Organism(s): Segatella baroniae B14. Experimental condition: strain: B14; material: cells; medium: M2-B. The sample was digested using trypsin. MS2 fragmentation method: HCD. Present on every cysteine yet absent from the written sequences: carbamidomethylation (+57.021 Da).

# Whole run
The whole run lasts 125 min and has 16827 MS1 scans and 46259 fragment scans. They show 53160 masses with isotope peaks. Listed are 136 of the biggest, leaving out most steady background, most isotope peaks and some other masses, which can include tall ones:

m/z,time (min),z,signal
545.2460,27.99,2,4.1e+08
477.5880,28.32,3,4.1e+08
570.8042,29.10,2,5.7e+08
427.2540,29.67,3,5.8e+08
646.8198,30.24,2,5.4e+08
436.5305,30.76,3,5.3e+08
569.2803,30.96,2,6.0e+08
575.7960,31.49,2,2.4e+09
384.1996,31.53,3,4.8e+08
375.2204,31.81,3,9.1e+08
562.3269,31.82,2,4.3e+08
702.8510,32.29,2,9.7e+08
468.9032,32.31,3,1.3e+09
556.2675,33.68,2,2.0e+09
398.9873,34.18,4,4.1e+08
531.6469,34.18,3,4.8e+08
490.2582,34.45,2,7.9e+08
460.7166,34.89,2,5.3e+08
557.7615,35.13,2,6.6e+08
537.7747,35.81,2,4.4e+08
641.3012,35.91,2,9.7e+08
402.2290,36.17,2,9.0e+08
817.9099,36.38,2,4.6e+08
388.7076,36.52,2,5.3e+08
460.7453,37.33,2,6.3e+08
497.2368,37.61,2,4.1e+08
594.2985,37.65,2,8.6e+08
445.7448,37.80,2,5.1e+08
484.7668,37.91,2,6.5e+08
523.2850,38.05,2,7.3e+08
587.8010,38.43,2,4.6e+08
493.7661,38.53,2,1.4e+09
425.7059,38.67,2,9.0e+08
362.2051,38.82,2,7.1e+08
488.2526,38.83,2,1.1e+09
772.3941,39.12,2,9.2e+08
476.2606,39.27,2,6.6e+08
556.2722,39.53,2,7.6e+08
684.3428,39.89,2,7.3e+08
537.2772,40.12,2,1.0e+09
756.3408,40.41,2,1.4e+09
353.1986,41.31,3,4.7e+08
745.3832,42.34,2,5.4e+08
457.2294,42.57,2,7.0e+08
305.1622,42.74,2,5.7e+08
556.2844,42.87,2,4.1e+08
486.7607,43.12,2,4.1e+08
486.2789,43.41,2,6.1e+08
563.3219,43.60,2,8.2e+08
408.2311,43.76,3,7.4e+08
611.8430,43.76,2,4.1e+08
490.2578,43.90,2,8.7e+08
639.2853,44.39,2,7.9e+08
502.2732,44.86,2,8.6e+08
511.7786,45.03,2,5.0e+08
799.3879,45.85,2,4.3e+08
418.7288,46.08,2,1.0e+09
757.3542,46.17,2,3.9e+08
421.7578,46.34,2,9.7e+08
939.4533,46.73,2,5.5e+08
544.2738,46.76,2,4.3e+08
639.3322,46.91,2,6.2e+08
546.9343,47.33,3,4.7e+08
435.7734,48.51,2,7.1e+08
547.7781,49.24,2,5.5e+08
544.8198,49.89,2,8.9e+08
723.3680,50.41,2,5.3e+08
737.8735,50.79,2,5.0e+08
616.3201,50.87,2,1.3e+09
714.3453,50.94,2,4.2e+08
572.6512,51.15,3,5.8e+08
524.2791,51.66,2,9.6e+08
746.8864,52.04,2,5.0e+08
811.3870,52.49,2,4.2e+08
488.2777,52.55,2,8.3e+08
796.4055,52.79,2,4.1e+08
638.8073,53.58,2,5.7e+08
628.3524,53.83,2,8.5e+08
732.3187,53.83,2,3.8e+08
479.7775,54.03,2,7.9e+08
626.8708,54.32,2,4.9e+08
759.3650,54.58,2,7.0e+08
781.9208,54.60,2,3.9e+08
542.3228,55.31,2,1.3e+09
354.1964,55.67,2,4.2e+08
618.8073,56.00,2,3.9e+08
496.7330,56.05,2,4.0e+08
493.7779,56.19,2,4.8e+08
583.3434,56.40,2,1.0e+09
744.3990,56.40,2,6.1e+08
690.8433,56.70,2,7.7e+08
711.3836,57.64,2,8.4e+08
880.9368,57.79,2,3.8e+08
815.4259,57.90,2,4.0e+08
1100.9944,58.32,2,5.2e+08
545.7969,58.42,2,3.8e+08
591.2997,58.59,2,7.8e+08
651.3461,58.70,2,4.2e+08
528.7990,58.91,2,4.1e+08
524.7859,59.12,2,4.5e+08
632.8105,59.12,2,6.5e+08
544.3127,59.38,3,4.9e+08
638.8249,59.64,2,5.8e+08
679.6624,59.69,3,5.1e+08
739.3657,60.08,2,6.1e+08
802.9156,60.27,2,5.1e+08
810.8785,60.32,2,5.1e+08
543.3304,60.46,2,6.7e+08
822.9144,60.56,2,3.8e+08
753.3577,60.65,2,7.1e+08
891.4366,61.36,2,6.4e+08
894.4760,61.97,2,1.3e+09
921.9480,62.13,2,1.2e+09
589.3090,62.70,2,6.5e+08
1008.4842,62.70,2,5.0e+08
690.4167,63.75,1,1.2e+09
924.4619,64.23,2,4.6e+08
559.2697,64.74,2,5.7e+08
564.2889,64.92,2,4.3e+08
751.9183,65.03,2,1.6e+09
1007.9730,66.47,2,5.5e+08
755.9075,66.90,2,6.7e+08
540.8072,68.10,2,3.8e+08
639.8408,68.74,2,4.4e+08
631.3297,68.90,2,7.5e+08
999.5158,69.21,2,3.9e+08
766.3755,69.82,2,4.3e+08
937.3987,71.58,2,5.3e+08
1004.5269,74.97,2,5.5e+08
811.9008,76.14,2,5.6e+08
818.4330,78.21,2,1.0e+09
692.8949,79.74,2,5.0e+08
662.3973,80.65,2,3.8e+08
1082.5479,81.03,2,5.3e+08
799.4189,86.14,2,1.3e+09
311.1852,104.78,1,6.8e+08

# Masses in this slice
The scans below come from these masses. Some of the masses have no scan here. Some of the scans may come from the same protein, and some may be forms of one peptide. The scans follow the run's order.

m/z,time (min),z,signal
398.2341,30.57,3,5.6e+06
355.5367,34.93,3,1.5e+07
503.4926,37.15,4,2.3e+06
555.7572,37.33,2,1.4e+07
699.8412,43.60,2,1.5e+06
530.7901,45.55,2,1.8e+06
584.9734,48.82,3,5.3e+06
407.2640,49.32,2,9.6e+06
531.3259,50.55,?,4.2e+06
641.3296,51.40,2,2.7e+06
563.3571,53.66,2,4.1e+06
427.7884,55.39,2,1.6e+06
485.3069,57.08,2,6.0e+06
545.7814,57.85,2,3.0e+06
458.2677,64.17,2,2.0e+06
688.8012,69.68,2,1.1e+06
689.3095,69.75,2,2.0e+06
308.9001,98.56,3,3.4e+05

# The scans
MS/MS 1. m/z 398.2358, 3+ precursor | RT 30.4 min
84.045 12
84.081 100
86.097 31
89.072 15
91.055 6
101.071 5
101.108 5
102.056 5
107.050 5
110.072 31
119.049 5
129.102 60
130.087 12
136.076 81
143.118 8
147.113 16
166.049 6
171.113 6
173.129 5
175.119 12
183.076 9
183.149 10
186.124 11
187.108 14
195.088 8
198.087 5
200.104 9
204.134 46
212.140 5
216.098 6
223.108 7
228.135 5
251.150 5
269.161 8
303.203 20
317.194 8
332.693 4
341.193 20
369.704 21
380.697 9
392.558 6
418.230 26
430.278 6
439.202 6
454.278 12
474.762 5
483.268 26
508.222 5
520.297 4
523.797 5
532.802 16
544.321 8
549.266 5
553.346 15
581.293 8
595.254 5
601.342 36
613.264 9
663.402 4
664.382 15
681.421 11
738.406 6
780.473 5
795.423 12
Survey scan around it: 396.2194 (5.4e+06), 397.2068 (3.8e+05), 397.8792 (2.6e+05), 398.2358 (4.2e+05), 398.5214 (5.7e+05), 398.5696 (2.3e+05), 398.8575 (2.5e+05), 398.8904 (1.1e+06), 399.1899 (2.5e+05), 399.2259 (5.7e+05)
Peptide matches:
#1 KVGIGHGNLAAR (high, 99%)
Source protein: Uncharacterized protein (PBR_2477, D8DZB7, Segatella baroniae)
Ions assigned:
y1+ 175.119
y3+ 317.194
y4+ 430.278
y5+ 544.321
y6+ 601.342
y7+ 738.406
y7++ 369.704
y8+ 795.423
y10++ 483.268
y11++ 532.802
a1+ 101.108
p-NH3+++ 392.558
int(GIG) 228.135
immonium K-NH3 84.081
immonium L/I 86.097
immonium H 110.072
Probable co-eluting peptide: AQGGTVQVIHGK (3+, m/z 398.89): y1+ 147.113, b2+ 200.104, y2+ 204.134, y3+ 341.193, y4+ 454.278, y5+ 553.346, y7+ 780.473

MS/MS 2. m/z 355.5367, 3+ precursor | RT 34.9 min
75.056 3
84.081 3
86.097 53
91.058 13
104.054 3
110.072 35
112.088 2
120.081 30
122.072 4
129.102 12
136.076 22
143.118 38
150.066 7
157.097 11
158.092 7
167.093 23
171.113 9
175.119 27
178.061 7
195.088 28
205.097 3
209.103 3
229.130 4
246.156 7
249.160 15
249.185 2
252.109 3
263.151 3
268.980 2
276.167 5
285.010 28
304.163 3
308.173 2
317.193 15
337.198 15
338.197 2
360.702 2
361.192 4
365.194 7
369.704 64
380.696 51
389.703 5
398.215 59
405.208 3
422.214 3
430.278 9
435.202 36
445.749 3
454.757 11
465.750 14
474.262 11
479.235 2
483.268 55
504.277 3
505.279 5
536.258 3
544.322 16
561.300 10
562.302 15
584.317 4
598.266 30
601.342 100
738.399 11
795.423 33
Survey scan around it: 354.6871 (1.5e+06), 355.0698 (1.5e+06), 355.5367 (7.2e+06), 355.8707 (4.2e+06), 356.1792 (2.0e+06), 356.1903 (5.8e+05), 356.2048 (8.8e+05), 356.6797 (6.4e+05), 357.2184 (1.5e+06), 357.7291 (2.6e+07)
Compared with scan 1, this peptide measures about 128.10 Da lighter. The peaks in common include that scan's y3+, y4+, y5+, y6+, y7+, y7++, y8+ and y10++.
Peptide matches:
#1 VGIGHGNLAAR (high, 99%)
Source protein: Uncharacterized protein (PBR_2477, D8DZB7, Segatella baroniae)
Ions assigned:
y1+ 175.119
y2+ 246.156
y3+ 317.193
y4+ 430.278
y5+ 544.322
y6+ 601.342
y7+ 738.399
y7++ 369.704
y8+ 795.423
y8++ 398.215
y9++ 454.757
y10++ 483.268
b2+ 157.097
b10++ 445.749
y1-NH3+ 158.092
y2-NH3+ 229.130
y6-NH3+ 584.317
y7-NH3++ 361.192
y8-NH3++ 389.703
a2+ 129.102
int(GI-CO) 143.118
int(GH-CO) 167.093
int(GI) 171.113
int(GH) 195.088
int(GHG) 252.109
int(IGH) 308.173
int(GIGH) 365.194
int(HGNL) 422.214
immonium L/I 86.097
immonium H 110.072
immonium R-NH3 112.088

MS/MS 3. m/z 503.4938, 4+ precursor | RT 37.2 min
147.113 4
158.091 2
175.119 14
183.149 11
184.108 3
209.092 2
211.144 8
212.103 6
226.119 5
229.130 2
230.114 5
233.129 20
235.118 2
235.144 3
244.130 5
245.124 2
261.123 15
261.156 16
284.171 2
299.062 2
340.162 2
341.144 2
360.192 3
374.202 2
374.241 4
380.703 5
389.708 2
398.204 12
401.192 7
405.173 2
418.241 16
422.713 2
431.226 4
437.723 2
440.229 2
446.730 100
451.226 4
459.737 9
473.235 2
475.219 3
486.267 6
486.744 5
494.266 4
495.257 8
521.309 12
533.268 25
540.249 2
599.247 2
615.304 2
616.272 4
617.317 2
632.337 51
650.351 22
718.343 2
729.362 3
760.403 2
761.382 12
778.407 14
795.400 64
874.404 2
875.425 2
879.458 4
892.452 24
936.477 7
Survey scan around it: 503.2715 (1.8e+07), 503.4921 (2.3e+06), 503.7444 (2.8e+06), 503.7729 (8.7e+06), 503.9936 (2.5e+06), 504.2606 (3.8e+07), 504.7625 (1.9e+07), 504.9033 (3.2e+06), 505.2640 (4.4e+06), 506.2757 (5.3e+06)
Peptide matches: unidentified
A peptide near this m/z would explain some peaks: AGTQEFINK (2+, m/z 504.26): y1+ 147.113, b3+ 230.114, y2+ 261.156, y3+ 374.241, y4+ 521.309, y5+ 650.351, y6+ 778.407, y7+ 879.458, y8+ 936.477

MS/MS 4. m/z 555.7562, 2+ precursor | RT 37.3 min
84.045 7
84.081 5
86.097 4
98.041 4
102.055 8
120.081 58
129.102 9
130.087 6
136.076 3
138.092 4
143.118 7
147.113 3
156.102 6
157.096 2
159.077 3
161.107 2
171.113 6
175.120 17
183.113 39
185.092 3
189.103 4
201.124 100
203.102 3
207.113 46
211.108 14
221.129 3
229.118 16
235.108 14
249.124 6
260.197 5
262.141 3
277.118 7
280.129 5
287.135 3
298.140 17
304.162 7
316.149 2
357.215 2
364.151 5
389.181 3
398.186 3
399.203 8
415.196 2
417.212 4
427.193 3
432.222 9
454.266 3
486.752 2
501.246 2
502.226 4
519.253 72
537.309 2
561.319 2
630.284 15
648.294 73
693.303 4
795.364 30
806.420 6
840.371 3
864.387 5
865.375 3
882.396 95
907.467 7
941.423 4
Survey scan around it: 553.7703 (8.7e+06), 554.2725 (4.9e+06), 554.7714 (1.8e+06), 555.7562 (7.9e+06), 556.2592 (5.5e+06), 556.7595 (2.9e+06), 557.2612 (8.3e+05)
Peptide matches:
#1 EVSFESQER (high, 99%)
Source protein: Uncharacterized protein (PBR_2477, D8DZB7, Segatella baroniae)
Ions assigned:
y1+ 175.120
y2+ 304.162
y3+ 432.222
y4+ 519.253
y5+ 648.294
y6+ 795.364
y6++ 398.186
y7+ 882.396
b2+ 229.118
b3+ 316.149
y2-NH3+ 287.135
y3-NH3+ 415.196
y4-H2O+ 501.246
y4-NH3+ 502.226
y5-H2O+ 630.284
y6-H2O++ 389.181
y7-H2O+ 864.387
y7-NH3+ 865.375
b2-H2O+ 211.108
b3-H2O+ 298.140
a1+ 102.055
a2+ 201.124
int(SF-CO) 207.113
int(SF) 235.108
int(FE-CO) 249.124
int(FE) 277.118
int(SFE) 364.151
immonium E-H2O 84.045
immonium F 120.081

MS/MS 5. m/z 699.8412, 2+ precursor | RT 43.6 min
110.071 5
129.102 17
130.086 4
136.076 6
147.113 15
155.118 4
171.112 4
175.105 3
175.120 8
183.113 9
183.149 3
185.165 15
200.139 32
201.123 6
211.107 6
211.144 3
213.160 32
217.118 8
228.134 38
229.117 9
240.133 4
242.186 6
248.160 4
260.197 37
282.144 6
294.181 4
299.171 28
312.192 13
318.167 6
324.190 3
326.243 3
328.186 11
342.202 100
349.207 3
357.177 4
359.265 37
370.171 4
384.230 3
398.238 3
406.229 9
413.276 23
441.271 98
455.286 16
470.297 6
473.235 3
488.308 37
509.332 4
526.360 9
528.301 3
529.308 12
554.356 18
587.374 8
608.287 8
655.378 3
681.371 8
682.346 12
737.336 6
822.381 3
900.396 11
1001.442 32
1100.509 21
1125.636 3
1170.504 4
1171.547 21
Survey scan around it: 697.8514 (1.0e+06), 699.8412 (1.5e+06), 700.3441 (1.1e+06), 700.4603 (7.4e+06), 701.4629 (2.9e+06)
Peptide matches:
#1 NLAVTYESDGTTK (high, 99%)
Source protein: Putative lipoprotein (PBR_0584, D8DXS7, Segatella baroniae)
Ions assigned:
y1+ 147.113
y2+ 248.160
y3+ 349.207
y4+ 406.229
y6+ 608.287
y7+ 737.336
y8+ 900.396
y9+ 1001.442
y10+ 1100.509
y11+ 1171.547
b2+ 228.134
b3+ 299.171
b4+ 398.238
y1-H2O+ 129.102
y1-NH3+ 130.086
b2-NH3+ 211.107
b3-NH3+ 282.144
a2+ 200.139
immonium Y 136.076

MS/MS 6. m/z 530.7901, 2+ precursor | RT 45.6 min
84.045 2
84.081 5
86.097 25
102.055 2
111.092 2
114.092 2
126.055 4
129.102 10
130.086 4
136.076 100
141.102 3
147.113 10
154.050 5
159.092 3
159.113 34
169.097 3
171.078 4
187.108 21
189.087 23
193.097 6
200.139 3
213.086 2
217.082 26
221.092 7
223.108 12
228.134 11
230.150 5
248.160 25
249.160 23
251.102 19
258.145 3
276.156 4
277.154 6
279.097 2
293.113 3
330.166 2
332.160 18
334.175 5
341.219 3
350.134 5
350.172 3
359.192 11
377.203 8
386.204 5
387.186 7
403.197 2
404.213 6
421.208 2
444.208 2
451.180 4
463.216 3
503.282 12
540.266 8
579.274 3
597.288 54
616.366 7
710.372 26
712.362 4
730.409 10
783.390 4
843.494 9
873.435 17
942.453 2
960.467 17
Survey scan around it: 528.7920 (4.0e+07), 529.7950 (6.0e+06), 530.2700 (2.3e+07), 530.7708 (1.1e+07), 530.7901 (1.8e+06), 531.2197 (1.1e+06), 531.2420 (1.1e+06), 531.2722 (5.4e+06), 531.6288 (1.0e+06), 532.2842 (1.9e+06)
Peptide matches:
#1 SELNIVQEK via the M+1 peak (high, 99%)
Source protein: Uncharacterized protein (PBR_2477, D8DZB7, Segatella baroniae)
Ions assigned:
y1+ 147.113
y2+ 276.156
y3+ 404.213
y4+ 503.282
y5+ 616.366
y6+ 730.409
y7+ 843.494
b2+ 217.082
b3+ 330.166
b4+ 444.208
y1-H2O+ 129.102
y1-NH3+ 130.086
y2-H2O+ 258.145
y3-H2O+ 386.204
y3-NH3+ 387.186
b5-NH3+ 540.266
a2+ 189.087
int(LNI) 341.219
immonium E-H2O 84.045
immonium K-NH3 84.081
immonium L/I 86.097
immonium E 102.055

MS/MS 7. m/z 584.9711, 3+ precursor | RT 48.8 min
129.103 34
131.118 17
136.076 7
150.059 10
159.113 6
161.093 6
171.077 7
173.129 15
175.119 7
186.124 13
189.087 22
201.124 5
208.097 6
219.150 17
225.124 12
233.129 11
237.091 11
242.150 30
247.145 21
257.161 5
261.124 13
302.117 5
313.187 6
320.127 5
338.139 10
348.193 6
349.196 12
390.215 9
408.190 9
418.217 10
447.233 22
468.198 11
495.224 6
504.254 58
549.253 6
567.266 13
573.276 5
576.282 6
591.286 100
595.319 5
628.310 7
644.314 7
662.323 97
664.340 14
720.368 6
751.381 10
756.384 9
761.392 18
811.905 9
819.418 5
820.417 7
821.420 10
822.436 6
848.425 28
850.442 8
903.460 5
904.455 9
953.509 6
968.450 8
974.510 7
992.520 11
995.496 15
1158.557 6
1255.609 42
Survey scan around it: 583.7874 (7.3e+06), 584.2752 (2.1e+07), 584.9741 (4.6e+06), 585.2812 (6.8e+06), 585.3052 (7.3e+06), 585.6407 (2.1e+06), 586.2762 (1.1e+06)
Peptide matches:
#1 IQAGKPYFSVASGGGTGR (high, 99%)
Source protein: Uncharacterized protein (PBR_2477, D8DZB7, Segatella baroniae)
Ions assigned:
y1+ 175.119
y4+ 390.215
y5+ 447.233
y6+ 504.254
y7+ 591.286
y8+ 662.323
y9+ 761.392
y10+ 848.425
y11+ 995.496
y12+ 1158.557
y13+ 1255.609
y13++ 628.310
y16++ 756.384
y17++ 820.417
b2+ 242.150
b3+ 313.187
b9+ 992.520
y7-H2O+ 573.276
y8-H2O+ 644.314
y17-NH3++ 811.905
b2-NH3+ 225.124
b9-H2O+ 974.510
int(GK) 186.124
int(PY-CO) 233.129
int(AGK) 257.161
int(PY) 261.124
int(PYF) 408.190
int(PYFS) 495.224
immonium Y 136.076

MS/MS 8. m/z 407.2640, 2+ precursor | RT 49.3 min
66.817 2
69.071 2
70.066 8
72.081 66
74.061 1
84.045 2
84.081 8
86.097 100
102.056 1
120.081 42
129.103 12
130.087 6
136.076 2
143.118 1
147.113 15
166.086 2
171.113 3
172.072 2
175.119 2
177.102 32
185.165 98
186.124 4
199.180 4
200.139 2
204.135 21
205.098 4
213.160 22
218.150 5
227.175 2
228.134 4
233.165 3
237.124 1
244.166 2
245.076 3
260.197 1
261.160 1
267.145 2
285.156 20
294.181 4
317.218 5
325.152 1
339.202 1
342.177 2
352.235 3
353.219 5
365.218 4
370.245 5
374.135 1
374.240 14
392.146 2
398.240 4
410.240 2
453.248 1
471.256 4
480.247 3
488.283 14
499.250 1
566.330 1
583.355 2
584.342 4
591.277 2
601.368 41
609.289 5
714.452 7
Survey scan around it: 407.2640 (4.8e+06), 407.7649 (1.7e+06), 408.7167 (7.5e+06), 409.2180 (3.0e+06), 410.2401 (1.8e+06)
Peptide matches:
#1 VILNGLGK (high, 99%)
Source protein: Uncharacterized protein (PBR_2477, D8DZB7, Segatella baroniae)
Ions assigned:
y1+ 147.113
y2+ 204.135
y3+ 317.218
y4+ 374.240
y5+ 488.283
y6+ 601.368
y7+ 714.452
b2+ 213.160
y1-H2O+ 129.103
y1-NH3+ 130.087
y2-H2O+ 186.124
y5-NH3+ 471.256
y6-NH3+ 584.342
a2+ 185.165
int(GL-CO) 143.118
int(GL) 171.113
int(NG) 172.072
int(IL-CO) 199.180
int(LN-CO) 200.139
int(IL) 227.175
int(LN) 228.134
int(LNG) 285.156
int(NGLG) 342.177
int(ILNG) 398.240
immonium V 72.081
immonium K-NH3 84.081
immonium L/I 86.097

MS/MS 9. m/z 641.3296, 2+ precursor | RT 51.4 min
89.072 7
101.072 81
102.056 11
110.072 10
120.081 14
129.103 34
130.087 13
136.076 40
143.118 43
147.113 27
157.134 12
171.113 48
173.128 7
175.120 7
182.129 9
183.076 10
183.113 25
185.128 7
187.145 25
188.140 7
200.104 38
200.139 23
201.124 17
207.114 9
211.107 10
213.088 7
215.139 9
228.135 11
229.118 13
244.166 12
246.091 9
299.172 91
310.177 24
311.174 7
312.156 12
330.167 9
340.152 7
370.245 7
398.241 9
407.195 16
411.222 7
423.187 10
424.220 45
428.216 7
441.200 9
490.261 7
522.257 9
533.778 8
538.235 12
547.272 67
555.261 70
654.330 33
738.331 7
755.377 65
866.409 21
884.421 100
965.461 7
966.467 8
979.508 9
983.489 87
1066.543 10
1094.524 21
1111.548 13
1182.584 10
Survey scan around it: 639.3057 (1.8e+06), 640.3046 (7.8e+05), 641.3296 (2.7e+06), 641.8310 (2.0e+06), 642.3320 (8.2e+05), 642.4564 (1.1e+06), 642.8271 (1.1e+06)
Peptide matches:
#1 VAQVETVMNYK (high, 99%)
Source protein: Putative lipoprotein (PBR_0584, D8DXS7, Segatella baroniae)
Ions assigned:
y1+ 147.113
y2+ 310.177
y3+ 424.220
y4+ 555.261
y5+ 654.330
y6+ 755.377
y7+ 884.421
y8+ 983.489
y9+ 1111.548
y10+ 1182.584
b2+ 171.113
b3+ 299.172
b4+ 398.241
y1-H2O+ 129.103
y1-NH3+ 130.087
y3-NH3+ 407.195
y4-NH3+ 538.235
y7-H2O+ 866.409
y8-NH3+ 966.467
y9-NH3+ 1094.524
y9-H2O++ 547.272
a2+ 143.118
a4+ 370.245
int(TV-CO) 173.128
int(TV-H2O) 183.113
int(AQ) 200.104
int(QV-CO) 200.139
int(TV) 201.124
int(VE-H2O) 211.107
int(QV) 228.135
int(VE) 229.118
int(MN) 246.091
int(VET-H2O) 312.156
int(VET) 330.167
int(AQVE) 428.216
immonium Q 101.072
immonium E 102.056
immonium Y 136.076

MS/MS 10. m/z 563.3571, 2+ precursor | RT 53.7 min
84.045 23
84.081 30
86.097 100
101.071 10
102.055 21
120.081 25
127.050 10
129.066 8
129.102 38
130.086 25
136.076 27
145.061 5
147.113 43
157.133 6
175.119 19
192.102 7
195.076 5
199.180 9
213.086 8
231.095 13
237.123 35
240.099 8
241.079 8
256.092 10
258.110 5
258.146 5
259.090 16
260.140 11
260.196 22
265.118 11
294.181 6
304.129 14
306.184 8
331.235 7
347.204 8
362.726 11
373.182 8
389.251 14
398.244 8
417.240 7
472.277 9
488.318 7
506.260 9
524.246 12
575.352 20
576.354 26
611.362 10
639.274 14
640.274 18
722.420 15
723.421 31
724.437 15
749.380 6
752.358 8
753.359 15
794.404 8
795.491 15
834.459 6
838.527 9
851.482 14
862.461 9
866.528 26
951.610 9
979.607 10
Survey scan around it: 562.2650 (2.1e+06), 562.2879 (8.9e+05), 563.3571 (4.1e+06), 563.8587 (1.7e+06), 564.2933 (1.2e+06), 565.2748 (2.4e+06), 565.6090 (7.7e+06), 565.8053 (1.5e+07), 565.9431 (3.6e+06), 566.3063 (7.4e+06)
Peptide matches:
#1 RINQVLAALK (medium, 70%)
Source protein: Uncharacterized protein (PBR_2477, D8DZB7, Segatella baroniae), if the peptide is right
Ions assigned:
y1+ 147.113
y2+ 260.196
y3+ 331.235
b5+ 611.362
b5++ 306.184
b6+ 724.437
b6++ 362.726
b7+ 795.491
b7++ 398.244
b8+ 866.528
b9+ 979.607
y1-H2O+ 129.102
y1-NH3+ 130.086
a8+ 838.527
a9+ 951.610
immonium Q-NH3 84.045
immonium K-NH3 84.081
immonium L/I 86.097
immonium Q 101.071
Probable co-eluting peptide: TYLYNPDLK (2+, m/z 563.79): b2+ 265.118, y4+ 472.277, y6+ 749.380, b6+ 752.358, y7+ 862.461

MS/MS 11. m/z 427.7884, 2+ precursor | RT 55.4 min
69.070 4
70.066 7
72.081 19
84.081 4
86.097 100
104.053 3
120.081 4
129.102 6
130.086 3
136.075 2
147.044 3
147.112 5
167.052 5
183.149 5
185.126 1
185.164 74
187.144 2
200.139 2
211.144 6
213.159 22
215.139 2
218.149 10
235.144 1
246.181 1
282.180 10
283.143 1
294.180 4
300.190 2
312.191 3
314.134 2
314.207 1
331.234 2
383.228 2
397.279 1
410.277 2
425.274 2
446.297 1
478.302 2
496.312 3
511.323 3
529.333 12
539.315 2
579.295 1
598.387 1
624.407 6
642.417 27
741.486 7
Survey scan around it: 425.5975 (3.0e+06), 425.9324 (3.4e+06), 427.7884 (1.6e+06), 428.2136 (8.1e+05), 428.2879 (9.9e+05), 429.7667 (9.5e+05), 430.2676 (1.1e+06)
Peptide matches:
#1 IVLTPLAK (fairly high, 95%)
Source protein: Putative lipoprotein (PBR_0584, D8DXS7, Segatella baroniae)
Ions assigned:
y1+ 147.112
y2+ 218.149
y3+ 331.234
y5+ 529.333
y6+ 642.417
y7+ 741.486
b2+ 213.159
y1-H2O+ 129.102
y1-NH3+ 130.086
y2-H2O+ 200.139
y3-NH3+ 314.207
y4-H2O+ 410.277
y5-H2O+ 511.323
y6-H2O+ 624.407
a2+ 185.164
int(PL-CO) 183.149
int(LT-CO) 187.144
int(PL) 211.144
int(LT) 215.139
int(PLA) 282.180
int(LTP-H2O) 294.180
int(LTP) 312.191
int(TPLA) 383.228
int(LTPL) 425.274
immonium P 70.066
immonium V 72.081
immonium K-NH3 84.081
immonium L/I 86.097

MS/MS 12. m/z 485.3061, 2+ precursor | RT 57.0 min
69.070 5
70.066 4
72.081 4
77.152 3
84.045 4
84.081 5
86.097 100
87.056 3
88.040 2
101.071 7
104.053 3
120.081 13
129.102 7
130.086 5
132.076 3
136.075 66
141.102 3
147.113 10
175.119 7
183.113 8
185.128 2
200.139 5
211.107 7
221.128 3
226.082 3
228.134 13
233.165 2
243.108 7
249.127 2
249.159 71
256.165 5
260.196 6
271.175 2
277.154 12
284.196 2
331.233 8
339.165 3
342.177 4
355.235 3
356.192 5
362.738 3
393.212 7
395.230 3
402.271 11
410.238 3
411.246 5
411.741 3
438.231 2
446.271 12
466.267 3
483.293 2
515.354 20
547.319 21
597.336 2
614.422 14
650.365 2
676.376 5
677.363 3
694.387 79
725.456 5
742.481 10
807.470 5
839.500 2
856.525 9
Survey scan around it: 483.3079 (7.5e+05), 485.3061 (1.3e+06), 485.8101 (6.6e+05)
Peptide matches:
#1 INQVLAALK (high, 99%)
Source protein: Uncharacterized protein (PBR_2477, D8DZB7, Segatella baroniae)
Ions assigned:
y1+ 147.113
y2+ 260.196
y3+ 331.233
y4+ 402.271
y5+ 515.354
y6+ 614.422
y7+ 742.481
y8+ 856.525
b2+ 228.134
b3+ 356.192
y1-H2O+ 129.102
y1-NH3+ 130.086
y7-NH3+ 725.456
y8-NH3+ 839.500
b2-NH3+ 211.107
b3-NH3+ 339.165
b4-NH3+ 438.231
a2+ 200.139
int(LAA) 256.165
int(VLA) 284.196
int(NQV) 342.177
int(VLAA) 355.235
immonium V 72.081
immonium Q-NH3 84.045
immonium K-NH3 84.081
immonium L/I 86.097
immonium N 87.056
immonium Q 101.071
Probable co-eluting peptide: YLFTGTIR (2+, m/z 485.77): y1+ 175.119, b2+ 277.154, y4+ 446.271, y5+ 547.319, y6+ 694.387, y7+ 807.470

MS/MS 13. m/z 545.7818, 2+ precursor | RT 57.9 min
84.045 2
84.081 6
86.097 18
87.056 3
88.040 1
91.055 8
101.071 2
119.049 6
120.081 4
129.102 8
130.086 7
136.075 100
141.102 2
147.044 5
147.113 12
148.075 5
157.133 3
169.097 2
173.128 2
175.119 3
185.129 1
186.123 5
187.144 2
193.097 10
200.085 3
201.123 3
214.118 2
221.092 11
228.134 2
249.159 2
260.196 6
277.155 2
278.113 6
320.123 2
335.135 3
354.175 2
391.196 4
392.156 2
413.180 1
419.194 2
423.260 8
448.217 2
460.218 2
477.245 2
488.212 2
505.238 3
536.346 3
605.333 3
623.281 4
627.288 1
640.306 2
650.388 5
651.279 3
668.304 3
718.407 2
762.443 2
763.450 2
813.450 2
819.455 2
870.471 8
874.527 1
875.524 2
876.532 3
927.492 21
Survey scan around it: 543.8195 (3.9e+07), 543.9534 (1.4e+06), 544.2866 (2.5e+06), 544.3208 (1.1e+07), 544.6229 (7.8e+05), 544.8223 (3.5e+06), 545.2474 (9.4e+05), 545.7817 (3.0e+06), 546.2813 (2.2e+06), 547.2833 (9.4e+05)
Peptide matches:
#1 YGGYNLYLK (high, 99%)
Source protein: Putative lipoprotein (PBR_0584, D8DXS7, Segatella baroniae)
Ions assigned:
y1+ 147.113
y2+ 260.196
y3+ 423.260
y4+ 536.346
y5+ 650.388
y6+ 813.450
y7+ 870.471
y8+ 927.492
b2+ 221.092
b3+ 278.113
b6+ 668.304
y1-H2O+ 129.102
y1-NH3+ 130.086
b6-NH3+ 651.279
a2+ 193.097
a6+ 640.306
int(NL) 228.134
int(LY-CO) 249.159
int(LY) 277.155
int(GYN) 335.135
int(YNL) 391.196
int(GGYN) 392.156
int(GYNL) 448.217
immonium K-NH3 84.081
immonium L/I 86.097
immonium N 87.056
immonium Y 136.075

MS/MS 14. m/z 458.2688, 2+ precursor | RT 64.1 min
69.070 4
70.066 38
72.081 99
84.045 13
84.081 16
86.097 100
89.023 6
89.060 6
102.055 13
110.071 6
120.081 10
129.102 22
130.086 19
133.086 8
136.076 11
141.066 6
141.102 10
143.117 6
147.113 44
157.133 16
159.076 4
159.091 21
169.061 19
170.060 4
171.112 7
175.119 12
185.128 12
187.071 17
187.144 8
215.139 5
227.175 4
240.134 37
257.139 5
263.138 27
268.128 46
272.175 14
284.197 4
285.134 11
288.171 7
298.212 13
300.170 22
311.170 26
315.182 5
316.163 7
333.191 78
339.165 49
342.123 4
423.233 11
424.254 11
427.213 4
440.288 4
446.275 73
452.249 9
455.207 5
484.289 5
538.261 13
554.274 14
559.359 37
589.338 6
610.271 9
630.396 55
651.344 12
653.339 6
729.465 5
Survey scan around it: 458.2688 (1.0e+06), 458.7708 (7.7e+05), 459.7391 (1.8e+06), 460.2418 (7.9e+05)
Peptide matches:
#1 EGVAILWK (high, 99%)
Source protein: Uncharacterized protein (PBR_2477, D8DZB7, Segatella baroniae)
Ions assigned:
y1+ 147.113
y2+ 333.191
y3+ 446.275
y4+ 559.359
y5+ 630.396
y6+ 729.465
b2+ 187.071
y1-H2O+ 129.102
y1-NH3+ 130.086
y2-H2O+ 315.182
y2-NH3+ 316.163
b2-H2O+ 169.061
b3-H2O+ 268.128
b4-H2O+ 339.165
b5-H2O+ 452.249
a1+ 102.055
a2+ 159.076
int(VA-CO) 143.117
int(AI-CO) 157.133
int(VA) 171.112
int(AI) 185.128
int(IL) 227.175
int(LW-CO) 272.175
int(VAI) 284.197
int(AIL) 298.212
int(LW) 300.170
int(AILW) 484.289
immonium V 72.081
immonium E-H2O 84.045
immonium K-NH3 84.081
immonium L/I 86.097
immonium W 159.091

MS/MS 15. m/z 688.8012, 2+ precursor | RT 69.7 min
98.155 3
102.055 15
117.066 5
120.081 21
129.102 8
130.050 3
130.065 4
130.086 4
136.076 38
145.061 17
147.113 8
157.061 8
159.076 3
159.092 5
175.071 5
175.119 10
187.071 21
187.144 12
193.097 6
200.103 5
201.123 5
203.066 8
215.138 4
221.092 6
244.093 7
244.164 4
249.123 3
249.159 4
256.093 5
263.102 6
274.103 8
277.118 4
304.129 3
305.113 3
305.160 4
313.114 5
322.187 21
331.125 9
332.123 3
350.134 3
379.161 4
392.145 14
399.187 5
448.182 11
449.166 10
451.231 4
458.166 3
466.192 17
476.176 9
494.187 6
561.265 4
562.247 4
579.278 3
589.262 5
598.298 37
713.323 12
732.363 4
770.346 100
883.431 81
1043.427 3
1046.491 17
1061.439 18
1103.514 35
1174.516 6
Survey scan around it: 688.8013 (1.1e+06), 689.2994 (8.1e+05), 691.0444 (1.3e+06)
Peptide matches:
#1 SGEGYLGDFEFR (fairly high, 90%)
Source protein: Putative lipoprotein (PBR_0584, D8DXS7, Segatella baroniae)
Ions assigned:
y1+ 175.119
y2+ 322.187
y3+ 451.231
y4+ 598.298
y5+ 713.323
y6+ 770.346
y7+ 883.431
y8+ 1046.491
y9+ 1103.514
b2+ 145.061
b3+ 274.103
b4+ 331.125
b5+ 494.187
y2-NH3+ 305.160
b3-H2O+ 256.093
b4-H2O+ 313.114
b5-H2O+ 476.176
b6-H2O+ 589.262
a2+ 117.066
a5+ 466.192
int(GE-CO) 159.076
int(GE) 187.071
int(GY-CO) 193.097
int(GY) 221.092
int(GEG) 244.093
int(FE-CO) 249.123
int(DF) 263.102
int(FE) 277.118
int(EGY-H2O) 332.123
int(EGY) 350.134
int(DFE) 392.145
int(GDFE) 449.166
immonium E 102.055
immonium F 120.081
immonium Y 136.076

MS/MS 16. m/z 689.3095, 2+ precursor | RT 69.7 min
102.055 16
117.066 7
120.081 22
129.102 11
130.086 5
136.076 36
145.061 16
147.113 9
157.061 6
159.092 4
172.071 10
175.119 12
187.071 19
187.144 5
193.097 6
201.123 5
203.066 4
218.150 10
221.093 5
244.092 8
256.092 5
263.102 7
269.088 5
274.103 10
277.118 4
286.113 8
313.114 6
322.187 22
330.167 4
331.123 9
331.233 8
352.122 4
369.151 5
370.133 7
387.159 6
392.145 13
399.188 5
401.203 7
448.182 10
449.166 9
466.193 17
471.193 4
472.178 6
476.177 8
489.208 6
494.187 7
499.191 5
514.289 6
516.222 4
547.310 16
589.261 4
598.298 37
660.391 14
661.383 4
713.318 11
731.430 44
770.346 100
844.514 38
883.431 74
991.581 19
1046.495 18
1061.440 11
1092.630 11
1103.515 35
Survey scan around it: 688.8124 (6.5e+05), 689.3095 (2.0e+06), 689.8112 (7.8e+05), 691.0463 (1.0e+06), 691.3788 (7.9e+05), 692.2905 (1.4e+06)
Peptide matches:
#1 SGEGYLGDFEFR via the M+1 peak (high, 99%)
Source protein: Putative lipoprotein (PBR_0584, D8DXS7, Segatella baroniae)
Ions assigned:
y1+ 175.119
y2+ 322.187
y4+ 598.298
y5+ 713.318
y6+ 770.346
y7+ 883.431
y8+ 1046.495
y9+ 1103.515
b2+ 145.061
b3+ 274.103
b4+ 331.123
b5+ 494.187
b3-H2O+ 256.092
b4-H2O+ 313.114
b5-H2O+ 476.177
b6-H2O+ 589.261
a2+ 117.066
a5+ 466.193
int(GE) 187.071
int(GY-CO) 193.097
int(GY) 221.093
int(GEG) 244.092
int(DF) 263.102
int(FE) 277.118
int(DFE) 392.145
int(GDFE) 449.166
immonium E 102.055
immonium F 120.081
immonium Y 136.076

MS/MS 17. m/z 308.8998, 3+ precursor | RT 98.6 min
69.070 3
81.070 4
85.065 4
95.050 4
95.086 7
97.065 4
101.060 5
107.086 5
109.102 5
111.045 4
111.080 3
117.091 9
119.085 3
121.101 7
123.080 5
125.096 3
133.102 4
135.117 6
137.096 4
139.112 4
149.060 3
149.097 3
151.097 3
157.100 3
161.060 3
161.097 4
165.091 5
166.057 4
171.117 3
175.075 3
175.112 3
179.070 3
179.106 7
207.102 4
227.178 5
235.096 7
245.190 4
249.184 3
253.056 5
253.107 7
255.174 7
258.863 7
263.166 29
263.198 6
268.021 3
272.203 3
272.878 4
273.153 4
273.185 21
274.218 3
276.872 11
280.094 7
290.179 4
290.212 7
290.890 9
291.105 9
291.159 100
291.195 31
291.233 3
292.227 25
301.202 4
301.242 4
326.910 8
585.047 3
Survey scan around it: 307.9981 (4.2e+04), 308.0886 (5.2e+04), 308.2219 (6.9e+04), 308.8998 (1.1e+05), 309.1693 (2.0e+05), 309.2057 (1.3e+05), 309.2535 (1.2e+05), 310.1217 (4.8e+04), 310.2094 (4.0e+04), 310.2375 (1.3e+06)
Peptide matches: none found

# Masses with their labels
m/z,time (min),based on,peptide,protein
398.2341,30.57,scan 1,KVGIGHGNLAAR,Uncharacterized protein (D8DZB7)
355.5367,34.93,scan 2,VGIGHGNLAAR,Uncharacterized protein (D8DZB7)
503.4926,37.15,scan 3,not assigned,-
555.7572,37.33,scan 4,EVSFESQER,Uncharacterized protein (D8DZB7)
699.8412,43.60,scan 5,NLAVTYESDGTTK,Putative lipoprotein (D8DXS7)
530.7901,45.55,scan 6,SELNIVQEK via the M+1 peak,Uncharacterized protein (D8DZB7)
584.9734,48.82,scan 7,IQAGKPYFSVASGGGTGR,Uncharacterized protein (D8DZB7)
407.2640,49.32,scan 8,VILNGLGK,Uncharacterized protein (D8DZB7)
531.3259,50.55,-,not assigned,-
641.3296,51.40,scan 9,VAQVETVMNYK,Putative lipoprotein (D8DXS7)
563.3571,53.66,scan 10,RINQVLAALK (uncertain),"Uncharacterized protein (D8DZB7), if the peptide is right"
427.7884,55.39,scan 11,IVLTPLAK,Putative lipoprotein (D8DXS7)
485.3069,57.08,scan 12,INQVLAALK,Uncharacterized protein (D8DZB7)
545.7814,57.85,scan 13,YGGYNLYLK,Putative lipoprotein (D8DXS7)
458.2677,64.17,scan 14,EGVAILWK,Uncharacterized protein (D8DZB7)
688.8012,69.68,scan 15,SGEGYLGDFEFR,Putative lipoprotein (D8DXS7)
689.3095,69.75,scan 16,SGEGYLGDFEFR via the M+1 peak,Putative lipoprotein (D8DXS7)
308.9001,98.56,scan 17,not assigned,-

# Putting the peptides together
- Scans 1, 2, 4, 6, 7, 8, 12 and 14: 8 peptides of Uncharacterized protein (PBR_2477, D8DZB7, Segatella baroniae). These scans cover residues 4-12, 14-22, 102-113, 154-161, 185-193, 214-221 and 251-268 of its 338 residues. Scan 10 may belong here too.
- Scans 5, 9, 11, 13, 15 and 16: 5 peptides of Putative lipoprotein (PBR_0584, D8DXS7, Segatella baroniae). These scans cover residues 64-72, 130-141, 161-168, 179-189 and 209-221 of its 435 residues.